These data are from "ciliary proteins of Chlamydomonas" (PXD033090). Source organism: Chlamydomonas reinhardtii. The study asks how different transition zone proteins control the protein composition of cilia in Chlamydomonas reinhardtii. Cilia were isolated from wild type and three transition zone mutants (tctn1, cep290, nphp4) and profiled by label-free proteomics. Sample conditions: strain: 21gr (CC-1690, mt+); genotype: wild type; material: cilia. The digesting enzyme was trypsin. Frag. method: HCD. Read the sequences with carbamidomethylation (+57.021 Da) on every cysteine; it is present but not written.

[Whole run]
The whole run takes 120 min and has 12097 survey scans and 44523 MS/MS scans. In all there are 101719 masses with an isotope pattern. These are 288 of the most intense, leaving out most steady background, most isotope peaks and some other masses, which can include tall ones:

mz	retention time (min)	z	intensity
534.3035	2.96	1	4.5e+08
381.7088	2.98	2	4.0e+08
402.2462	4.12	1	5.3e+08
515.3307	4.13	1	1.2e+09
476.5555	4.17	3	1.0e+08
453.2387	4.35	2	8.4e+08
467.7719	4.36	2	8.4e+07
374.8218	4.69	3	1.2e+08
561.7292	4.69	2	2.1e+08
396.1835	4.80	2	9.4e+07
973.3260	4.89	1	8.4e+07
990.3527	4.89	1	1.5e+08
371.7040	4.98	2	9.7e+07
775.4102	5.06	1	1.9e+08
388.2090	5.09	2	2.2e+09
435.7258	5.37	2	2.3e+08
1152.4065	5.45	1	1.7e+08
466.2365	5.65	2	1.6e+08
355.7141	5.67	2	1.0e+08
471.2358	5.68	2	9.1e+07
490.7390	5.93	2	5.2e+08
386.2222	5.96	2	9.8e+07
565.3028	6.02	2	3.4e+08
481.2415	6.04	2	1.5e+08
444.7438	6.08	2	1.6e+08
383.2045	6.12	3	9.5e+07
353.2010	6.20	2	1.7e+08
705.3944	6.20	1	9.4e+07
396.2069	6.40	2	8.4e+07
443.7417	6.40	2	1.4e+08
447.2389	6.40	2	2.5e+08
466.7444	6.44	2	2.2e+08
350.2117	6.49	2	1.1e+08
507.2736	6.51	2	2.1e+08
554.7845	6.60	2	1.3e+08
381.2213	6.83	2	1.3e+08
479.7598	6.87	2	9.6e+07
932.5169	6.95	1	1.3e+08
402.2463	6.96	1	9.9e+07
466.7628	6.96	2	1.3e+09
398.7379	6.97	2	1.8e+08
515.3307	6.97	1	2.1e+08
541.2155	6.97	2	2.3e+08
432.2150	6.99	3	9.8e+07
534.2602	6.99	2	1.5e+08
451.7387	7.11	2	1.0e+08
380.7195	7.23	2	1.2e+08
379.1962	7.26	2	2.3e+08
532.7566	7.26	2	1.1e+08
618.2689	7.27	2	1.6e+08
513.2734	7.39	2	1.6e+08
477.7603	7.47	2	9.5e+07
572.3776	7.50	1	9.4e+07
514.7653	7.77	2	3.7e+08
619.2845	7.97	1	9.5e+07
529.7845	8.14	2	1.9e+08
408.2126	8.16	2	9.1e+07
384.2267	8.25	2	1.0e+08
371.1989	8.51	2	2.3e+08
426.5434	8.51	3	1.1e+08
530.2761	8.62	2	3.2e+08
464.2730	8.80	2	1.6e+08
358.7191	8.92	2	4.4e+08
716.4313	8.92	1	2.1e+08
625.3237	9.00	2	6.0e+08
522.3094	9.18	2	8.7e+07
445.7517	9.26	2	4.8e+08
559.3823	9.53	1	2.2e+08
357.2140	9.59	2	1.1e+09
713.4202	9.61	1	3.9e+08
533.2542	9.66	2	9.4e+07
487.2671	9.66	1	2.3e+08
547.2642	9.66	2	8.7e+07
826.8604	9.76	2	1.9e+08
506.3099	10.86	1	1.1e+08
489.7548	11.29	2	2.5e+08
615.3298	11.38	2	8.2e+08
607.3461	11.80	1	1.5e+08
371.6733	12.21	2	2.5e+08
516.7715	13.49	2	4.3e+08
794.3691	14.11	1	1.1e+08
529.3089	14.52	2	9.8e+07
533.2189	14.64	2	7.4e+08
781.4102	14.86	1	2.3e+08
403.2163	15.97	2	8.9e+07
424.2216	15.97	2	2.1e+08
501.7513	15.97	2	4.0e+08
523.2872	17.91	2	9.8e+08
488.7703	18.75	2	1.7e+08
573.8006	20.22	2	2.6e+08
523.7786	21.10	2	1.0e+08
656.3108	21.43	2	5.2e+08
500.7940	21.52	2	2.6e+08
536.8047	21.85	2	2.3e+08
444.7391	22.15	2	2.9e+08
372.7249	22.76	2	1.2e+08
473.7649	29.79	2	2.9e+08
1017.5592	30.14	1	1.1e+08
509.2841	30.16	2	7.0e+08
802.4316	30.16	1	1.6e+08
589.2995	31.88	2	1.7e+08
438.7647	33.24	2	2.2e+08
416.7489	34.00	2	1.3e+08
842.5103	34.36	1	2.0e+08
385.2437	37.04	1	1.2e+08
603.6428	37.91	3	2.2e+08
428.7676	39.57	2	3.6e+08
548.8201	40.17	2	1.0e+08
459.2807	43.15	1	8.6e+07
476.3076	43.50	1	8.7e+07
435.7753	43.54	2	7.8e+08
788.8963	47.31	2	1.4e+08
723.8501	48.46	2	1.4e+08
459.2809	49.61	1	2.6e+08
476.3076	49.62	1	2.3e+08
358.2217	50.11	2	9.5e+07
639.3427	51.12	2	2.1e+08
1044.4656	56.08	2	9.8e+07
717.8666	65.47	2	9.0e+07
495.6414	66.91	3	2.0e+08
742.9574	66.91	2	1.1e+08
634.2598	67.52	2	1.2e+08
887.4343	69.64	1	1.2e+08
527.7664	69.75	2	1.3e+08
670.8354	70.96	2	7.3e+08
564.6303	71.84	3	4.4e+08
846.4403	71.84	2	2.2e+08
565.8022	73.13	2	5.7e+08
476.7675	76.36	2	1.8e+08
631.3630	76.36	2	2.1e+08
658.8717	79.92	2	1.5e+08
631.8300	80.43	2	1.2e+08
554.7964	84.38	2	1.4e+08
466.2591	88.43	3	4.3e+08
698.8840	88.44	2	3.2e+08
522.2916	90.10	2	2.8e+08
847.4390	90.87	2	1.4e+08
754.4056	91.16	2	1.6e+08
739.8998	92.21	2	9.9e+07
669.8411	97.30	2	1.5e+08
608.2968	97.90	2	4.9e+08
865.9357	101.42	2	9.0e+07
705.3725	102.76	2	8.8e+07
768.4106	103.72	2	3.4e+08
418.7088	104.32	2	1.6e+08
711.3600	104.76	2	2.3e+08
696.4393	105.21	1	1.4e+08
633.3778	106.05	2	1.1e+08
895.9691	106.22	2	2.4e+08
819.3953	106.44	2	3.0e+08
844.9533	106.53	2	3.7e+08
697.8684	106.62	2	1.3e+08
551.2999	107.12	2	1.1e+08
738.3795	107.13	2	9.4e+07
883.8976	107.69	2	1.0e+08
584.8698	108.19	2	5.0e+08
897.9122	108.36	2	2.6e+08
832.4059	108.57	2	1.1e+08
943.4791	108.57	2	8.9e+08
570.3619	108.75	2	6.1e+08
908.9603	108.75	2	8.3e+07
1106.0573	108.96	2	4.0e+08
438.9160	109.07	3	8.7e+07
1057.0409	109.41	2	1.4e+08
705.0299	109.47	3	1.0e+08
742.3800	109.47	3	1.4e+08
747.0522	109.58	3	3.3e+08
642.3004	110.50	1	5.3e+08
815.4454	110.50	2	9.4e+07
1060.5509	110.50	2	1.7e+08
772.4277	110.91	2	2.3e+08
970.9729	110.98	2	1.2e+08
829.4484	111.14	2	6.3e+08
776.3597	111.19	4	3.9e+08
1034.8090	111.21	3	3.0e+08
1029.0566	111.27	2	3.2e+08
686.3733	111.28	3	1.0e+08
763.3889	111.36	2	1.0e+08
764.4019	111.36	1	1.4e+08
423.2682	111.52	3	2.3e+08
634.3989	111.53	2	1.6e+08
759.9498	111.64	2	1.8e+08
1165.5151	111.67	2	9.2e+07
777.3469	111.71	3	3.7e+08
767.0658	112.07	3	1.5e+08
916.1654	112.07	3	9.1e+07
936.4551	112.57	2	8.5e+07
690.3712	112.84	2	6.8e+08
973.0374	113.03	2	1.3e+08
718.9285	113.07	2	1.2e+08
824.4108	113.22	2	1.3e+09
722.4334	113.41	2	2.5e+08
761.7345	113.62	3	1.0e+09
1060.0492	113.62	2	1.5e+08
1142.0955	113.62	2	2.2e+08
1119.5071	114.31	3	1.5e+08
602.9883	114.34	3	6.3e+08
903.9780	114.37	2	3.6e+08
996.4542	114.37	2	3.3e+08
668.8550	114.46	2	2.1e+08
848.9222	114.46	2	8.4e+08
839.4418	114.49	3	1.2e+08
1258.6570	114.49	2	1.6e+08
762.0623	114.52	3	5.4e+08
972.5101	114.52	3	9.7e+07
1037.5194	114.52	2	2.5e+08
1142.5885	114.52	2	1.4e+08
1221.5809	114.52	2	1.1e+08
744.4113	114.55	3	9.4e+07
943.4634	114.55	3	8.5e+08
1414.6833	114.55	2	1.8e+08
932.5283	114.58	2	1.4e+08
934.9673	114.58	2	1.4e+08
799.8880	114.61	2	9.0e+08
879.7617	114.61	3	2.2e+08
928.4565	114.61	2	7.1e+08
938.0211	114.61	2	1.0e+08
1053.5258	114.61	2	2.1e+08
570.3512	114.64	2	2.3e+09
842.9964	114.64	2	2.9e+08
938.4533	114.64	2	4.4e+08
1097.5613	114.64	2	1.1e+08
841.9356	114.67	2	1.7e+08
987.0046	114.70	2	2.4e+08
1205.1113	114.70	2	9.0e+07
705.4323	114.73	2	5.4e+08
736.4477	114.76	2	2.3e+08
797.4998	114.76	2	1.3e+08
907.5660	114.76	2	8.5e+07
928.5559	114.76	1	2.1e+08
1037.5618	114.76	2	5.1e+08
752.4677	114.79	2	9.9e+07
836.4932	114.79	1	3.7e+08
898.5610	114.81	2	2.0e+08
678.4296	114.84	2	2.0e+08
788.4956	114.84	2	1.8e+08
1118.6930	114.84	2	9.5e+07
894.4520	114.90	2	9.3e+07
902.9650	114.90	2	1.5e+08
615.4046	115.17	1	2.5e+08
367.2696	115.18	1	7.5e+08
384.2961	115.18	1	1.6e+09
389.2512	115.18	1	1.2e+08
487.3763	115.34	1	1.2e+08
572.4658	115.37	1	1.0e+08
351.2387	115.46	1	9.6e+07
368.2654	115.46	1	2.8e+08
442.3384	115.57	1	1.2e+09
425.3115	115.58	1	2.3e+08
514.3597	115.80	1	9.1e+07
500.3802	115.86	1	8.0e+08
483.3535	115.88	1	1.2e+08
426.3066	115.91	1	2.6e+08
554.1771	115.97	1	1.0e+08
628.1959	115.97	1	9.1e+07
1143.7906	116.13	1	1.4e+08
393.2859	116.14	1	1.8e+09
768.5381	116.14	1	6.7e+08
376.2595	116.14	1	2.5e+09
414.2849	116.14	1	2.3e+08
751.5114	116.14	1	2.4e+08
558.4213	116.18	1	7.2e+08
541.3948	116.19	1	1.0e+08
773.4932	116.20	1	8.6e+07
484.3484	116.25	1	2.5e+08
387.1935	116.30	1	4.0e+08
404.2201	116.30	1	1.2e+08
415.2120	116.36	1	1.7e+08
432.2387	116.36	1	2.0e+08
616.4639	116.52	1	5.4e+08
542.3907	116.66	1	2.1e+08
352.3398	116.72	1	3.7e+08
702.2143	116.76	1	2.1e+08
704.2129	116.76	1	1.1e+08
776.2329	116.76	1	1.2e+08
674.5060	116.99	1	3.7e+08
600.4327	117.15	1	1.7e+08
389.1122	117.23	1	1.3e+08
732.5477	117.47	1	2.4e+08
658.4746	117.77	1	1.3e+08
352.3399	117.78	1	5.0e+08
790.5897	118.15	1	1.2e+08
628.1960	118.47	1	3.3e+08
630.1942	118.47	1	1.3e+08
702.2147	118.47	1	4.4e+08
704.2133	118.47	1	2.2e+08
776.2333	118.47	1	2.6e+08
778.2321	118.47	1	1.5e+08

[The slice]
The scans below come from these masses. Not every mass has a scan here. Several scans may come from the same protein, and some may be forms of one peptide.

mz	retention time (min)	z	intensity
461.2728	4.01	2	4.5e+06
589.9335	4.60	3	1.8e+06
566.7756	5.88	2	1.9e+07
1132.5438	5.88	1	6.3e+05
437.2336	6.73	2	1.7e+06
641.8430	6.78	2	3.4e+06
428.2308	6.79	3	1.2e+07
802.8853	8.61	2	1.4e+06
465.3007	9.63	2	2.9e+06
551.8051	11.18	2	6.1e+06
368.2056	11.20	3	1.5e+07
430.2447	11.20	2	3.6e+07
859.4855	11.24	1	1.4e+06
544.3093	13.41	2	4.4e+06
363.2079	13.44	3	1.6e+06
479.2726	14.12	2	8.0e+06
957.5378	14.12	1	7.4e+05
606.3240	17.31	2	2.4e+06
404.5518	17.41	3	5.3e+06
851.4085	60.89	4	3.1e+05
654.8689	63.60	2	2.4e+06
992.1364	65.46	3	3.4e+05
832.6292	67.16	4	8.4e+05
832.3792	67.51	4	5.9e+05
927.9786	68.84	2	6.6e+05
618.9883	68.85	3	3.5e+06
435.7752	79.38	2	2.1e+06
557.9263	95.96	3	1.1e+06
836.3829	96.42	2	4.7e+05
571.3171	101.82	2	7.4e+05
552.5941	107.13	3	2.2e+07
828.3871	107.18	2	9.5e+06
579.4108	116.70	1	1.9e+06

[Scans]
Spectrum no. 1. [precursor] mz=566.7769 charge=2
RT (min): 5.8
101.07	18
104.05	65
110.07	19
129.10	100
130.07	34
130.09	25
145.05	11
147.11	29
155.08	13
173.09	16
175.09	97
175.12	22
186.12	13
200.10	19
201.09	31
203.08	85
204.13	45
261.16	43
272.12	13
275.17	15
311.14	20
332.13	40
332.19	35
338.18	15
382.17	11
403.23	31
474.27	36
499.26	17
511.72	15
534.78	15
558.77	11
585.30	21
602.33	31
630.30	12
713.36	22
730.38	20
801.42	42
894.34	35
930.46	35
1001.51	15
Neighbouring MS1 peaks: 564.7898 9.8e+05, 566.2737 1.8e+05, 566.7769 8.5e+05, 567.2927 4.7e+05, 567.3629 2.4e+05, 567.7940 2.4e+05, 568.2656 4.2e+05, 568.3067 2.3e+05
Putative peptide: MAEAQQAAAGGK
Est. probability: 0.99
Other candidates: n/a
Peaks accounted for:
y1: 147.11
y2: 204.13
y3: 261.16
y4: 332.19
y5: 403.23
y6: 474.27
y7: 602.33
y8: 730.38
y9: 801.42
y10: 930.46
y11: 1001.51
b2: 203.08
b3: 332.13
y1-H2O: 129.10
y1-NH3: 130.09
y2-H2O: 186.12
y7-NH3: 585.30
y8-NH3: 713.36
a2: 175.09
int AE-CO: 173.09
int AQ: 200.10
int AE: 201.09
int AEA: 272.12
Imm-Q: 101.07
Imm-M: 104.05

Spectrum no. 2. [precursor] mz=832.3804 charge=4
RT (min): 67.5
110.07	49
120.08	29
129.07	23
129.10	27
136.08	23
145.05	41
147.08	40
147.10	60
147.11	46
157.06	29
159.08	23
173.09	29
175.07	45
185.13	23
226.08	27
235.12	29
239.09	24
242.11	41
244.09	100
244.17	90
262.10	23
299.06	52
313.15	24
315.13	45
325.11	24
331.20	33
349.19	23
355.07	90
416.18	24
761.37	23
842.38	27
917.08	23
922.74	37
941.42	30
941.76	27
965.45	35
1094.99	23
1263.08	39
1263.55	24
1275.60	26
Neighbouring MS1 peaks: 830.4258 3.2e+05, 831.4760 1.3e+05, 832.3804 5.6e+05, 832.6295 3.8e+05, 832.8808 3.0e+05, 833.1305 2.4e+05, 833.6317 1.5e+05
Putative peptide: SSSATAGPGSPHTATAGGGSFHEAQQWNANMSPK
Est. probability: 0.60
Other candidates: n/a
Peaks accounted for:
y1: 147.11
y2: 244.17
y3: 331.20
y21 2+: 1094.99
y28 3+: 941.42
b2: 175.07
b3: 262.10
y1-H2O: 129.10
b2-H2O: 157.06
b3-H2O: 244.09
b4-H2O: 315.13
b5-H2O: 416.18
a2: 147.08
int AG: 129.07
int SA: 159.08
int AT: 173.09
int PH: 235.12
int PGS: 242.11
Imm-H: 110.07
Imm-F: 120.08

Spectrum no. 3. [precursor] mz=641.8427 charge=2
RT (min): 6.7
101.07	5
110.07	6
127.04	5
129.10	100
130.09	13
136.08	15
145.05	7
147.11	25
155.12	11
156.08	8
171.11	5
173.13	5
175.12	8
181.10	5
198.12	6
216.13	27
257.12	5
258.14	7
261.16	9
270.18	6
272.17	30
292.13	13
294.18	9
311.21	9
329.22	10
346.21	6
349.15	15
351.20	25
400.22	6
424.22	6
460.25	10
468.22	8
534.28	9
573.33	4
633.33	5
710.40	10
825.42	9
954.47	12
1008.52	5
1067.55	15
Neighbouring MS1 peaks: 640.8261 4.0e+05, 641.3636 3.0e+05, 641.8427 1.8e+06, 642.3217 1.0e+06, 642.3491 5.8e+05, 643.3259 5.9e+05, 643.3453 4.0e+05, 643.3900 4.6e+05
Putative peptide: SKLEDHLNAQK
Est. probability: 0.99
Other candidates: n/a
Peaks accounted for:
y1: 147.11
y3: 346.21
y4: 460.25
y5: 573.33
y6: 710.40
y7: 825.42
y8: 954.47
y9: 1067.55
y9 2+: 534.28
b2: 216.13
b3: 329.22
b9: 1008.52
y1-H2O: 129.10
y1-NH3: 130.09
y2-NH3: 258.14
b2-H2O: 198.12
b3-H2O: 311.21
p-NH3 2+: 633.33
Imm-Q: 101.07
Imm-H: 110.07

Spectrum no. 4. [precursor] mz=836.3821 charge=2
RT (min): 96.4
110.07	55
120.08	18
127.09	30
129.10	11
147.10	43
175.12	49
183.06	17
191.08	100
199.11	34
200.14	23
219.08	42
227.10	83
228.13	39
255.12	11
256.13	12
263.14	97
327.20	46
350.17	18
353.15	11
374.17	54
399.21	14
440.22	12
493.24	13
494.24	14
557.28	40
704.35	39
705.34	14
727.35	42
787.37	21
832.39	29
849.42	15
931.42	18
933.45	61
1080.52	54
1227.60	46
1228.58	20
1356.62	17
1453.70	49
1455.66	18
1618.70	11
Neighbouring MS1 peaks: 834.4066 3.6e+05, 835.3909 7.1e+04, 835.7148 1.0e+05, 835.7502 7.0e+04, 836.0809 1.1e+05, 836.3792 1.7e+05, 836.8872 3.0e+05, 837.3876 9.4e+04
Putative peptide: M(ox)APEFFTQFGTSHR
Est. probability: 0.99
Other candidates: n/a
Peaks accounted for:
y1: 175.12
y3: 399.21
y5: 557.28
y6: 704.35
y7: 832.39
y8: 933.45
y9: 1080.52
y10: 1227.60
y11: 1356.62
y12: 1453.70
y12 2+: 727.35
b2: 219.08
a2: 191.08
int PE-CO: 199.11
int PE: 227.10
int PEF: 374.17
Imm-H: 110.07
Imm-F: 120.08

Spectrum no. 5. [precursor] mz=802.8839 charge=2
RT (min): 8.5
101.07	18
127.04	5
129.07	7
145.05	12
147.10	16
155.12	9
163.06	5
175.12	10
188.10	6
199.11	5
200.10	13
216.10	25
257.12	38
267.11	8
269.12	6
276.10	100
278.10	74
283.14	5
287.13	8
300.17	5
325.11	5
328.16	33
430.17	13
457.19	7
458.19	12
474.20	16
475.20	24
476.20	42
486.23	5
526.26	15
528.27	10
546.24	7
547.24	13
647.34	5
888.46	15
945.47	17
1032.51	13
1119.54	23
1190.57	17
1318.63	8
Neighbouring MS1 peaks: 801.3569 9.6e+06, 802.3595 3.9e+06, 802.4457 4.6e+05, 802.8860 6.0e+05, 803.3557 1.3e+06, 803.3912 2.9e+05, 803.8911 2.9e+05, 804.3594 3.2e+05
Putative peptide: NTAQASSGPGSGSGSLAR
Est. probability: 0.99
Other candidates: n/a
Peaks accounted for:
y1: 175.12
y7: 647.34
y10: 888.46
y11: 945.47
y12: 1032.51
y13: 1119.54
y14: 1190.57
y15: 1318.63
b2: 216.10
b3: 287.13
b5: 486.23
b3-H2O: 269.12
a2: 188.10
Imm-Q: 101.07

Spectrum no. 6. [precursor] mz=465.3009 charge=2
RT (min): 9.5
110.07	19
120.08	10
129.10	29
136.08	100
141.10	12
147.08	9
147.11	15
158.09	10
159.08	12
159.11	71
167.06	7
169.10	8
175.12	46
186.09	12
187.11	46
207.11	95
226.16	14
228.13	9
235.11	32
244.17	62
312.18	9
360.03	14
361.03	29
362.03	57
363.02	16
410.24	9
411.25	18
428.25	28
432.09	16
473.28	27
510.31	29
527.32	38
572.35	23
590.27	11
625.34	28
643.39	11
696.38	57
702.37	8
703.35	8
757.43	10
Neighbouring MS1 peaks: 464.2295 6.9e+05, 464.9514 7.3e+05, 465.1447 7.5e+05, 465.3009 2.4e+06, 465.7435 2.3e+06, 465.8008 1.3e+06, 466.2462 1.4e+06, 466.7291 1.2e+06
Putative peptide: none found

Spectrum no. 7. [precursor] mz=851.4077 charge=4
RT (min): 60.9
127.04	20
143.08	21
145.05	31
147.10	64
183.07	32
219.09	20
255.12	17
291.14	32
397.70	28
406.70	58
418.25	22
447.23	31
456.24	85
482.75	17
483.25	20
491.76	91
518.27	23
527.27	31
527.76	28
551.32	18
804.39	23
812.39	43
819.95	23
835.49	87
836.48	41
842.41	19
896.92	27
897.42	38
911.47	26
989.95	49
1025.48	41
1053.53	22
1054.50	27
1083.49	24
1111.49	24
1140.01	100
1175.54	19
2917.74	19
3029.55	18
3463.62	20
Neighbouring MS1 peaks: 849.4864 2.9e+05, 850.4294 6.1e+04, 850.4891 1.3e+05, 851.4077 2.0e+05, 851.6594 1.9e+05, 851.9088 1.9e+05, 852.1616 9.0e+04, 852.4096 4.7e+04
Putative peptide: QGSRPGSAAVAAAGGDAGEGEGEAAAEGADPNRPPVR
Est. probability: 0.90
Other candidates: n/a
Peaks accounted for:
y7: 835.49
y7 2+: 418.25
y18 2+: 896.92
y20 2+: 989.95
y21 2+: 1025.48
y23 2+: 1111.49
y24 2+: 1140.01
y25 2+: 1175.54
b9: 812.39
b9 2+: 406.70
b10: 911.47
b10 2+: 456.24
b11 2+: 491.76
b12: 1053.53
b12 2+: 527.27
b5-NH3 2+: 255.12
b9-H2O 2+: 397.70
b10-H2O 2+: 447.23
b11-H2O 2+: 482.75
b12-H2O 2+: 518.27
int AA: 143.08
int PGSAAV: 483.25
y18 2+ isotope: 897.42

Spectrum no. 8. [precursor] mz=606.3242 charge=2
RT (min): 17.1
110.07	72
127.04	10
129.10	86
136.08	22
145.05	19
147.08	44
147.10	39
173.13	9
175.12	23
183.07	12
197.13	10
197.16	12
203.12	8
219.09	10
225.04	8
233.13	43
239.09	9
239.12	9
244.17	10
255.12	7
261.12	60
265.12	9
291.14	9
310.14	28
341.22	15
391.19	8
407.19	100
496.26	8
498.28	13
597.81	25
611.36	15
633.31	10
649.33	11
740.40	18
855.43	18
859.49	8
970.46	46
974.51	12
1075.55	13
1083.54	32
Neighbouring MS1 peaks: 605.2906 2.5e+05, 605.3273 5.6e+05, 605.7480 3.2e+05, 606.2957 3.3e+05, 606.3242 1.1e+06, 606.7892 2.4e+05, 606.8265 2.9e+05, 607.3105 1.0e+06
Putative peptide: KLDDELSHVR
Est. probability: 0.99
Other candidates: n/a
Peaks accounted for:
y1: 175.12
y4: 498.28
y5: 611.36
y6: 740.40
y7: 855.43
y8: 970.46
y9: 1083.54
p-NH3 2+: 597.81
Imm-H: 110.07
Likely also present: HTDLLHSYAR, 2+, precursor 606.81. Ions: b2 239.12, y4 496.26, y5 633.31, y8 974.51, y9 1075.55

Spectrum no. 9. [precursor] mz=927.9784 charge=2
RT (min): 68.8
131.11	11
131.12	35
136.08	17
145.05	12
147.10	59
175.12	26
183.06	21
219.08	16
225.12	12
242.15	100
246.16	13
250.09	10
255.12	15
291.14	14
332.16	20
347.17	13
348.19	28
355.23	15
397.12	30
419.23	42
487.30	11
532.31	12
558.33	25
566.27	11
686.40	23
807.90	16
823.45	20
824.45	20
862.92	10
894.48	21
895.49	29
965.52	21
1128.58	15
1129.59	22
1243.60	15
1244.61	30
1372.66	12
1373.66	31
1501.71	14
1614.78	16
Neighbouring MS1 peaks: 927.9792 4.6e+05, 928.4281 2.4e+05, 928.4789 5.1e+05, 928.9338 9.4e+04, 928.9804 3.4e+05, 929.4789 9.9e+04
Putative peptide: LQLQEDYAAHQAQLAR
Est. probability: 0.99
Other candidates: n/a
Peaks accounted for:
y1: 175.12
y2: 246.16
y4: 487.30
y5: 558.33
y6: 686.40
y7: 823.45
y8: 894.48
y9: 965.52
y10: 1128.58
y11: 1243.60
y12: 1372.66
b2: 242.15
b3: 355.23
y15-NH3 2+: 862.92
b2-NH3: 225.12
Imm-Y: 136.08
y7 isotope: 824.45

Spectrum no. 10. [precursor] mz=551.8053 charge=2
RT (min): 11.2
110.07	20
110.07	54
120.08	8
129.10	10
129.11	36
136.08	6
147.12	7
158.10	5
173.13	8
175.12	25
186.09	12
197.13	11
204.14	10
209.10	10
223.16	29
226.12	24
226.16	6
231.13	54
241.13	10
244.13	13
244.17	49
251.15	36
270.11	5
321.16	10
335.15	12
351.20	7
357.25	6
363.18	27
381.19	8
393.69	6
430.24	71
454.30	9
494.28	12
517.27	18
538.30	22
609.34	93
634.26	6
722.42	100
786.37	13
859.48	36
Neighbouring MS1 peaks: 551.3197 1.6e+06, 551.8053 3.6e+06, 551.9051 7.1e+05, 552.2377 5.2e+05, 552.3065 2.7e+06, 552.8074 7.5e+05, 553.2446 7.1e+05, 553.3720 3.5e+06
Putative peptide: DKHLASLYR
Est. probability: 0.99
Other candidates: n/a
Peaks accounted for:
y4: 538.30
y5: 609.34
y6: 722.42
y7: 859.48
y7 2+: 430.24
b3: 381.19
y2-NH3: 321.16
b3-H2O: 363.18

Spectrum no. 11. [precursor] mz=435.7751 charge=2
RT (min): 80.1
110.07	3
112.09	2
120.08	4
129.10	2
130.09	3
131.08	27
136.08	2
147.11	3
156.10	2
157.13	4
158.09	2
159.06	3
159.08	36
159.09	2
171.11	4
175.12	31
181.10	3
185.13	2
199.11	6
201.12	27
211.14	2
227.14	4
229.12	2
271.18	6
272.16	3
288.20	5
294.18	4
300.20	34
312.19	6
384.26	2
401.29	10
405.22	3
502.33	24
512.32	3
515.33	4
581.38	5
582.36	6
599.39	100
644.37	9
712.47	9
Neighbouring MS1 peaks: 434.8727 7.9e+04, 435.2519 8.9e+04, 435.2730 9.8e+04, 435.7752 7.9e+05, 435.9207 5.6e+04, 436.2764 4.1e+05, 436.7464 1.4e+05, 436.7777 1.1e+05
Putative peptide: SALPTLLR
Est. probability: 0.99
Other candidates: n/a
Peaks accounted for:
y1: 175.12
y2: 288.20
y3: 401.29
y4: 502.33
y5: 599.39
y5 2+: 300.20
y6: 712.47
b2: 159.08
b3: 272.16
y1-NH3: 158.09
y2-NH3: 271.18
y3-NH3: 384.26
y5-H2O: 581.38
y5-NH3: 582.36
a2: 131.08
int AL-CO: 157.13
int PT-CO: 171.11
int PT-H2O: 181.10
int AL: 185.13
int PT: 199.11
int LP: 211.14
int LPT-H2O: 294.18
int LPT: 312.19
Imm-R-NH3: 112.09

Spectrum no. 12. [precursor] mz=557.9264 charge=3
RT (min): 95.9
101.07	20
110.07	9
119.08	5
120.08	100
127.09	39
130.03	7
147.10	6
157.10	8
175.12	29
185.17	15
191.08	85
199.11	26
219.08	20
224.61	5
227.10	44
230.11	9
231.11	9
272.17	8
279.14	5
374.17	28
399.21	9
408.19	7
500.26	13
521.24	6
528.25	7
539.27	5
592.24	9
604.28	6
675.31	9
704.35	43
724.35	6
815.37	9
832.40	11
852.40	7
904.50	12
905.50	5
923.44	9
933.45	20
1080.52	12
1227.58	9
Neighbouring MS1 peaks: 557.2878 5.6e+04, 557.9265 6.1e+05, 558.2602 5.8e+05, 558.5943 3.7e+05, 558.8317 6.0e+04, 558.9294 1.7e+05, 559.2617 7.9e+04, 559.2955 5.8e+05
The same neutral mass as scan 4, in a different charge state and at about the same time. Recurring here: that scan's b2, y1, y3, y6, y7, y8 and y9.
Putative peptide: M(ox)APEFFTQFGTSHR
Est. probability: 0.99
Other candidates: n/a
Peaks accounted for:
y1: 175.12
y3: 399.21
y4: 500.26
y5 2+: 279.14
y6: 704.35
y7: 832.40
y8: 933.45
y9: 1080.52
b2: 219.08
b5: 592.24
y5-H2O: 539.27
y7-NH3: 815.37
y7-NH3 2+: 408.19
b5-CH4SO: 528.25
b6-CH4SO: 675.31
a2: 191.08
int PE-CO: 199.11
int PE: 227.10
int TQ: 230.11
int PEF: 374.17
int PEFF: 521.24
Imm-Q: 101.07
Imm-H: 110.07
Imm-F: 120.08

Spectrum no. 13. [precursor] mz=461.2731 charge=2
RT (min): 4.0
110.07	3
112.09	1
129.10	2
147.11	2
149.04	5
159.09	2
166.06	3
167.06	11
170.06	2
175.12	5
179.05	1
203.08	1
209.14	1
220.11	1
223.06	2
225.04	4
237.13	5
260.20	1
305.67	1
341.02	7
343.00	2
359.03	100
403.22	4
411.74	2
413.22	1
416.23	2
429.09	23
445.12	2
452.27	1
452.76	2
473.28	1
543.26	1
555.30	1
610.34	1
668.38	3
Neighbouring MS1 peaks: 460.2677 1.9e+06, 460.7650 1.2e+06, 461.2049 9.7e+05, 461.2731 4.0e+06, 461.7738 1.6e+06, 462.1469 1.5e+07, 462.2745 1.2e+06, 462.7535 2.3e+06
Putative peptide: VHLRPGSR
Est. probability: 0.90
Other candidates: n/a
Peaks accounted for:
y1: 175.12
y4: 416.23
y7 2+: 411.74
b2: 237.13
y5-NH3: 555.30
y6-NH3: 668.38
y7-NH3 2+: 403.22
a2: 209.14
p-H2O 2+: 452.27
p-NH3 2+: 452.76
Imm-H: 110.07
Imm-R-NH3: 112.09

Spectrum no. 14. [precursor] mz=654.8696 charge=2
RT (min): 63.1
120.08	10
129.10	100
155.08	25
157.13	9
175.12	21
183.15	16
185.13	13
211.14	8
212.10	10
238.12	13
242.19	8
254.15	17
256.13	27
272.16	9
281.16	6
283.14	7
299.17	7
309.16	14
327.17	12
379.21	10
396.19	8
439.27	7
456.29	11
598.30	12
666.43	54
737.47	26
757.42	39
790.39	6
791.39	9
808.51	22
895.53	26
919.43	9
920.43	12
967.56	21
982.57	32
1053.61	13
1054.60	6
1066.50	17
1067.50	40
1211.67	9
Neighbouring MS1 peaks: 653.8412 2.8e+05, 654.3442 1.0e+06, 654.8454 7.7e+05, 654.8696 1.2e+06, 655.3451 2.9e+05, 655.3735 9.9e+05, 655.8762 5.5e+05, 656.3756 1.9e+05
Putative peptide: PGTASSAAPLPAIR
Est. probability: 0.99
Other candidates: n/a
Peaks accounted for:
y1: 175.12
y4: 456.29
y6: 666.43
y7: 737.47
y8: 808.51
y9: 895.53
y10: 982.57
y11: 1053.61
y13: 1211.67
b2: 155.08
b3: 256.13
b4: 327.17
y4-NH3: 439.27
b3-H2O: 238.12
b4-H2O: 309.16
b5-H2O: 396.19
a4: 299.17
int AI-CO: 157.13
int PL-CO: 183.15
int AI: 185.13
int PL: 211.14

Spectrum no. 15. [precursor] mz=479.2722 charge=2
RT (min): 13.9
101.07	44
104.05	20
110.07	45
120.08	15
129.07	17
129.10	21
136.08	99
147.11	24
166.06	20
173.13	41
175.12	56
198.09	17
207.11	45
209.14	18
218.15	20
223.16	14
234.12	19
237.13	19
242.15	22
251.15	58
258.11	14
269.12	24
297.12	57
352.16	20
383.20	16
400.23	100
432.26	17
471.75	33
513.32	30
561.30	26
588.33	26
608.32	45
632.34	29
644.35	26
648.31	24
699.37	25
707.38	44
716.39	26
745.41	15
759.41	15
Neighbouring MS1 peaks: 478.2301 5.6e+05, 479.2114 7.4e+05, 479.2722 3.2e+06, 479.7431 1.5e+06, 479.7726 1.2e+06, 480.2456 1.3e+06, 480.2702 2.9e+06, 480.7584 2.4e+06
Putative peptide: GALQEQIAK
Est. probability: 0.98
Other candidates: n/a
Peaks accounted for:
y1: 147.11
y2: 218.15
y5: 588.33
y6: 716.39
b2: 129.07
b3: 242.15
y1-H2O: 129.10
y6-NH3: 699.37
a2: 101.07

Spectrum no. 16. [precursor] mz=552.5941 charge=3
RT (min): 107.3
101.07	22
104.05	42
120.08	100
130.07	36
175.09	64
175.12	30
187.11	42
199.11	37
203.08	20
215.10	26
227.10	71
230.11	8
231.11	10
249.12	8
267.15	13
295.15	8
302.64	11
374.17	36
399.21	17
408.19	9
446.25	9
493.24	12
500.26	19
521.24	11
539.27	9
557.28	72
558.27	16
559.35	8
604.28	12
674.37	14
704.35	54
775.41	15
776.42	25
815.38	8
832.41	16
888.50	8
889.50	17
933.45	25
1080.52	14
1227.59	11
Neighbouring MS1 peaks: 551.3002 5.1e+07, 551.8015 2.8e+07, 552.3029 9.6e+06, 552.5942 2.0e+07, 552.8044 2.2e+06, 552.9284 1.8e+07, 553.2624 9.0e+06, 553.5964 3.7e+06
Against scan 4, this peptide measures about 15.99 Da lighter. Recurring here: scan 4's y1, y3, y5, y6, y7, y8, y9 and y10. Shifted by that mass: that scan's b2 to 203.08.
Putative peptide: MAPEFFTQFGTSHR
Est. probability: 0.99
Other candidates: n/a
Peaks accounted for:
y1: 175.12
y3: 399.21
y4: 500.26
y5: 557.28
y6: 704.35
y7: 832.41
y8: 933.45
y9: 1080.52
y10: 1227.59
b2: 203.08
y5-H2O: 539.27
y7-NH3: 815.38
y7-NH3 2+: 408.19
a2: 175.09
int PE-CO: 199.11
int PE: 227.10
int TQ: 230.11
int FT-H2O: 231.11
int FT: 249.12
int FF-CO: 267.15
int FF: 295.15
int PEF: 374.17
int PEFF: 521.24
Imm-Q: 101.07
Imm-M: 104.05
Imm-F: 120.08

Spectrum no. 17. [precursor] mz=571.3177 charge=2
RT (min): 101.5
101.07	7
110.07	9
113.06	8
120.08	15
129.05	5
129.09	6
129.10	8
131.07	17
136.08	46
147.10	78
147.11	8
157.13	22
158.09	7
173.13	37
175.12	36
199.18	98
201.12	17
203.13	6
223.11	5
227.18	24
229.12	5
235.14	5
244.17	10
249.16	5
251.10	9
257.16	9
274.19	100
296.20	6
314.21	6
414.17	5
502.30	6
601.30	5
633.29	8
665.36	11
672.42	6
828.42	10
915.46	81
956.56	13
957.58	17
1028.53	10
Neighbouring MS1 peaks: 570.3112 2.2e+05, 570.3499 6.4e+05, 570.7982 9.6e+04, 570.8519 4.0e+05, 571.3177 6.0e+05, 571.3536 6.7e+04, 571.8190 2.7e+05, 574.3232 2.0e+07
Putative peptide: IISYYLDVR
Est. probability: 0.99
Other candidates: n/a
Peaks accounted for:
y1: 175.12
y2: 274.19
y4: 502.30
y5: 665.36
y6: 828.42
y7: 915.46
y8: 1028.53
b2: 227.18
b3: 314.21
y1-NH3: 158.09
y2-NH3: 257.16
b3-H2O: 296.20
a2: 199.18
int IS-CO: 173.13
int IS: 201.12
int SY-CO: 223.11
int LD: 229.12
int SY: 251.10
Imm-Y: 136.08

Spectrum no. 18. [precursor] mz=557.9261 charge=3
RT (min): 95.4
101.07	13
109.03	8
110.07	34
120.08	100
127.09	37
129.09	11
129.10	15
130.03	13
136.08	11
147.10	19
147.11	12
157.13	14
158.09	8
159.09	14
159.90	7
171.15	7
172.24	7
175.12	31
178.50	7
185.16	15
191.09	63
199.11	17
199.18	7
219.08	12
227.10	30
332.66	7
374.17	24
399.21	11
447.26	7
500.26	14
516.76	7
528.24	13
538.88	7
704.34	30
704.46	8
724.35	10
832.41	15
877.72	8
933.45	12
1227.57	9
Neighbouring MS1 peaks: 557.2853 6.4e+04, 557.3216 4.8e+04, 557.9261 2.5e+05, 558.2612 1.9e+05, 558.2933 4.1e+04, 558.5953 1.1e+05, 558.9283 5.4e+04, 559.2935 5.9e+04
The same precursor as scan 12. Shared peaks include scan 12's b2, y1, y3, y4, y6, y7 and y8.
Putative peptide: M(ox)APEFFTQFGTSHR
Est. probability: 0.99
Other candidates: n/a
Peaks accounted for:
y1: 175.12
y3: 399.21
y4: 500.26
y6: 704.34
y7: 832.41
y8: 933.45
y10: 1227.57
b2: 219.08
y1-NH3: 158.09
a2: 191.09
int PE-CO: 199.11
int PE: 227.10
Imm-Q: 101.07
Imm-H: 110.07
Imm-F: 120.08

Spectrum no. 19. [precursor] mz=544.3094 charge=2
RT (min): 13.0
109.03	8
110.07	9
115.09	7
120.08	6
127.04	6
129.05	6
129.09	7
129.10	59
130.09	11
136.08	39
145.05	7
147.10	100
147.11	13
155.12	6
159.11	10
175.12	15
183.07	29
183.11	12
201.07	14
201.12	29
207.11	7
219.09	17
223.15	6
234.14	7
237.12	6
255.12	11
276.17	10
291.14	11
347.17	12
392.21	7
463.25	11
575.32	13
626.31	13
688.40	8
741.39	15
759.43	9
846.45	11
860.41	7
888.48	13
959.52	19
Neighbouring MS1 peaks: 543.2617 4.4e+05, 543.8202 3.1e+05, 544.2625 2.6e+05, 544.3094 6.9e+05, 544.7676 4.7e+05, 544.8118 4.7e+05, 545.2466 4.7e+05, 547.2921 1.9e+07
Putative peptide: KAEALGLETR
Est. probability: 0.99
Other candidates: n/a
Peaks accounted for:
y1: 175.12
y2: 276.17
y5: 575.32
y6: 688.40
y7: 759.43
y8: 888.48
y9: 959.52
b2-NH3: 183.11

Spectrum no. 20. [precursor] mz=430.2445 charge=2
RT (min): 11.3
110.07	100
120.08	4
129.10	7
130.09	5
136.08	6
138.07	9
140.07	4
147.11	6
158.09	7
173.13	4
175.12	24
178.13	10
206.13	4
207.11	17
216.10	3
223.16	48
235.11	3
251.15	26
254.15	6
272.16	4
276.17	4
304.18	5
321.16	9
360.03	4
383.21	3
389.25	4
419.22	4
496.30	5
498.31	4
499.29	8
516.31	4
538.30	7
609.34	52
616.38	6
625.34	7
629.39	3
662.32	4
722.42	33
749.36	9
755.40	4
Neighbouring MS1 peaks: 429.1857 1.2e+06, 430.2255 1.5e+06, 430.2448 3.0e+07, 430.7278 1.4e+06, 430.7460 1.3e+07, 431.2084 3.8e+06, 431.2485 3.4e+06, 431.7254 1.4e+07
Against scan 10, this peptide measures about 243.12 Da lighter. Shared peaks include that scan's y4, y5 and y6.
Putative peptide: HLASLYR
Est. probability: 0.99
Other candidates: n/a
Peaks accounted for:
y1: 175.12
y4: 538.30
y5: 609.34
y6: 722.42
b2: 251.15
y1-NH3: 158.09
y2-NH3: 321.16
b3-H2O: 304.18
a2: 223.16
int LAS-H2O: 254.15
int LAS: 272.16
Imm-H: 110.07
Imm-Y: 136.08

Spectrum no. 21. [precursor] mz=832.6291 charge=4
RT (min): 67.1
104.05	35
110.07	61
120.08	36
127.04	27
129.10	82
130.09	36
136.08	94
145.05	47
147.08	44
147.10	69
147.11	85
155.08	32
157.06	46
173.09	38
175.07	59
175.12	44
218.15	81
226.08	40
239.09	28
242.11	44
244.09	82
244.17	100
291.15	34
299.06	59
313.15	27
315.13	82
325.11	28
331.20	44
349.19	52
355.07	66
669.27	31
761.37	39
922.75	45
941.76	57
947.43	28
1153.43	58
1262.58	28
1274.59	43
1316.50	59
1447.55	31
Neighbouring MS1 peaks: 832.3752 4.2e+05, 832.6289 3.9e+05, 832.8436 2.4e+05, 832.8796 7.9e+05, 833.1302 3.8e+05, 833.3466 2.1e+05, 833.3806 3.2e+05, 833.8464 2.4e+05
Putative peptide: SSSATAGPGSPHTATAGGGSFHEAQQWNANMSPK selected as M+1
Est. probability: 0.60
Other candidates: n/a
Peaks accounted for:
y1: 147.11
y2: 244.17
y3: 331.20
y7: 761.37
y8: 947.43
y11: 1274.59
y24 2+: 1262.58
b2: 175.07
y1-H2O: 129.10
y1-NH3: 130.09
b2-H2O: 157.06
b3-H2O: 244.09
b4-H2O: 315.13
a2: 147.08
int GP: 155.08
int AT: 173.09
int PGS: 242.11
Imm-M: 104.05
Imm-H: 110.07
Imm-F: 120.08

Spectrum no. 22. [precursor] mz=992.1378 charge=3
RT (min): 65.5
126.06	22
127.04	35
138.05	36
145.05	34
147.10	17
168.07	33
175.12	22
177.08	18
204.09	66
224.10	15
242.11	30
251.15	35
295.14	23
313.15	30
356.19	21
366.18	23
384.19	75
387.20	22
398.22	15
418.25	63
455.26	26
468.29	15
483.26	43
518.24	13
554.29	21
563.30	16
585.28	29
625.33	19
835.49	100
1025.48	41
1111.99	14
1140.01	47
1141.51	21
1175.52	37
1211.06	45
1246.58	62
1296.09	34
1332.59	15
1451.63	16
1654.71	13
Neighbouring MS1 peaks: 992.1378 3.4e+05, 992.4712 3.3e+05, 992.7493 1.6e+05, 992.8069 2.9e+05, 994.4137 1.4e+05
Against scan 7, the neutral mass is about 428.21 Da lighter. Recurring here: that scan's y7, y7 2+, y21 2+, y24 2+ and y25 2+. Moved by the same mass: that scan's b9 to 384.19 (b5 here), b10 to 483.26 (b6 here), b12 to 625.33 (b8 here).
Putative peptide: PGSAAVAAAGGDAGEGEGEAAAEGADPNRPPVR
Est. probability: 0.90
Other candidates: n/a
Peaks accounted for:
y1: 175.12
y4: 468.29
y7: 835.49
y7 2+: 418.25
y21 2+: 1025.48
y24 2+: 1140.01
y25 2+: 1175.52
y26 2+: 1211.06
y27 2+: 1246.58
y28 2+: 1296.09
b3: 242.11
b4: 313.15
b5: 384.19
b6: 483.26
b7: 554.29
b8: 625.33
b3-H2O: 224.10
b4-H2O: 295.14
b5-H2O: 366.18
a5: 356.19
a6: 455.26

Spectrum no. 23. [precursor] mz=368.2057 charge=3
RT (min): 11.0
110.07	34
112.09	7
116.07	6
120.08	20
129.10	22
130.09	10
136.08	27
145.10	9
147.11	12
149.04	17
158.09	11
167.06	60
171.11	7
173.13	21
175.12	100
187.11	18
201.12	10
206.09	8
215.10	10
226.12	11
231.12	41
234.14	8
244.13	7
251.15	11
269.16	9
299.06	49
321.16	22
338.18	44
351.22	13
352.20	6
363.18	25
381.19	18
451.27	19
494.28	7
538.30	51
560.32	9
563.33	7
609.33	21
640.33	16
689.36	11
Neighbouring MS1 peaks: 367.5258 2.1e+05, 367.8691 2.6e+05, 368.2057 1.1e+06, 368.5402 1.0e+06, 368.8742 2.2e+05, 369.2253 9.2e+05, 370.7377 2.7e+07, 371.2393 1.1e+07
The same neutral mass as scan 10, in a different charge state and at about the same time. Recurring here: that scan's b3, y4 and y5.
Putative peptide: DKHLASLYR
Est. probability: 0.99
Other candidates: n/a
Peaks accounted for:
y1: 175.12
y2: 338.18
y3: 451.27
y4: 538.30
y5: 609.33
b2: 244.13
b3: 381.19
b4: 494.28
y1-NH3: 158.09
y2-NH3: 321.16
b2-H2O: 226.12
b3-H2O: 363.18
int SL-CO: 173.13
int SL: 201.12
int HL: 251.15
Imm-H: 110.07
Imm-R-NH3: 112.09
Imm-Y: 136.08

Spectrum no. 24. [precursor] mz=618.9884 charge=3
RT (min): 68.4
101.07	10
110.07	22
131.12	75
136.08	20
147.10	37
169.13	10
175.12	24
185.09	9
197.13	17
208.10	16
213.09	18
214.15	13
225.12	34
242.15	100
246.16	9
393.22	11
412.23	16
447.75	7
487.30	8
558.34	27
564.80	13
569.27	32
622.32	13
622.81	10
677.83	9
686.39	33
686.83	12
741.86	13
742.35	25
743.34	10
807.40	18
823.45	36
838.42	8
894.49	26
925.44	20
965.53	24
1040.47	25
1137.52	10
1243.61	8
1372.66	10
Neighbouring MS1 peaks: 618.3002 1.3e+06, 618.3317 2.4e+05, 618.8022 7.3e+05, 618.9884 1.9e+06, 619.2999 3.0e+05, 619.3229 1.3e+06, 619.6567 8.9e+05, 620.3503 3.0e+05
The same neutral mass as scan 9, in a different charge state and at about the same time. Shared peaks include that scan's y4, y5, y6, y7, y8, y9, y11 and y12.
Putative peptide: LQLQEDYAAHQAQLAR
Est. probability: 0.99
Other candidates: n/a
Peaks accounted for:
y1: 175.12
y2: 246.16
y4: 487.30
y5: 558.34
y6: 686.39
y7: 823.45
y7 2+: 412.23
y8: 894.49
y8 2+: 447.75
y9: 965.53
y10 2+: 564.80
y11: 1243.61
y12: 1372.66
y12 2+: 686.83
y14 2+: 807.40
b2: 242.15
y12-H2O 2+: 677.83
y13-H2O 2+: 741.86
y13-NH3 2+: 742.35
b2-NH3: 225.12
a2: 214.15
Imm-Q: 101.07
Imm-H: 110.07
Imm-Y: 136.08

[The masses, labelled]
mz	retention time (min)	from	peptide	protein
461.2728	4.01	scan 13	VHLRPGSR	WW domain-containing protein (A0A2K3DP80)
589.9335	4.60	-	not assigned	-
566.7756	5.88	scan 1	MAEAQQAAAGGK	WW domain-containing protein (A0A2K3DP80)
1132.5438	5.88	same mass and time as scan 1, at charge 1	MAEAQQAAAGGK	WW domain-containing protein (A0A2K3DP80)
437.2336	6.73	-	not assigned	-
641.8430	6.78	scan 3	SKLEDHLNAQK	WW domain-containing protein (A0A2K3DP80)
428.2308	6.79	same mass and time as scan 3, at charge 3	SKLEDHLNAQK	WW domain-containing protein (A0A2K3DP80)
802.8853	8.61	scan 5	NTAQASSGPGSGSGSLAR	Uncharacterized protein (A8IR09)
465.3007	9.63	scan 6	not assigned	-
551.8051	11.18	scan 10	DKHLASLYR	RIB43a
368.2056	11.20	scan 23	DKHLASLYR	RIB43a
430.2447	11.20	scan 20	HLASLYR	RIB43a
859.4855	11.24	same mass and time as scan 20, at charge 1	HLASLYR	RIB43a
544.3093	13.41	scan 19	KAEALGLETR	WW domain-containing protein (A0A2K3DP80)
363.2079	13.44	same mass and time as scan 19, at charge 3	KAEALGLETR	WW domain-containing protein (A0A2K3DP80)
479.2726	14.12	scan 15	GALQEQIAK	WW domain-containing protein (A0A2K3DP80)
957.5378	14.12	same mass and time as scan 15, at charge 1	GALQEQIAK	WW domain-containing protein (A0A2K3DP80)
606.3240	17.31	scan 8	KLDDELSHVR	WW domain-containing protein (A0A2K3DP80)
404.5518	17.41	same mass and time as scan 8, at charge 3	KLDDELSHVR	WW domain-containing protein (A0A2K3DP80)
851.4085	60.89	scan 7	QGSRPGSAAVAAAGGDAGEGEGEAAAEGADPNRPPVR	WW domain-containing protein (A0A2K3DP80)
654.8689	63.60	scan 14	PGTASSAAPLPAIR	WW domain-containing protein (A0A2K3DP80)
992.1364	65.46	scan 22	PGSAAVAAAGGDAGEGEGEAAAEGADPNRPPVR	WW domain-containing protein (A0A2K3DP80)
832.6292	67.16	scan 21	SSSATAGPGSPHTATAGGGSFHEAQQWNANMSPK selected as M+1 (uncertain)	WW domain-containing protein (A0A2K3DP80), if the peptide is right
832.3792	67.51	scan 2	SSSATAGPGSPHTATAGGGSFHEAQQWNANMSPK (uncertain)	WW domain-containing protein (A0A2K3DP80), if the peptide is right
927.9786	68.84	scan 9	LQLQEDYAAHQAQLAR	WW domain-containing protein (A0A2K3DP80)
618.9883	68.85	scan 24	LQLQEDYAAHQAQLAR	WW domain-containing protein (A0A2K3DP80)
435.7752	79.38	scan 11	SALPTLLR	WW domain-containing protein (A0A2K3DP80)
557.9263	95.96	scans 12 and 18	M(ox)APEFFTQFGTSHR	RIB43a
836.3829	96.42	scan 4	M(ox)APEFFTQFGTSHR	RIB43a
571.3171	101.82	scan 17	IISYYLDVR	WW domain-containing protein (A0A2K3DP80)
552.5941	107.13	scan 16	MAPEFFTQFGTSHR	RIB43a
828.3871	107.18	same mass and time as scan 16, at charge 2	MAPEFFTQFGTSHR	RIB43a
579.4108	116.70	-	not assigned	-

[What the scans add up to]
- Scans 1, 3, 7, 8, 9, 11, 13, 14, 15, 17, 19, 22 and 24: 12 peptides of WW domain-containing protein (CHLRE_06g278234v5, A0A2K3DP80). These scans cover residues 18-27, 180-187, 289-297, 328-343, 540-584, 640-653, 701-711, 790-799, 841-849 and 1068-1079 of its 1079 residues. Scans 2 and 21 may belong here too.
- Scans 4, 10, 12, 16, 18, 20 and 23: 3 peptides of Flagellar protofilament ribbon protein (RIB43a, Q9M6B0). These scans cover residues 343-351 and 354-367 of its 367 residues.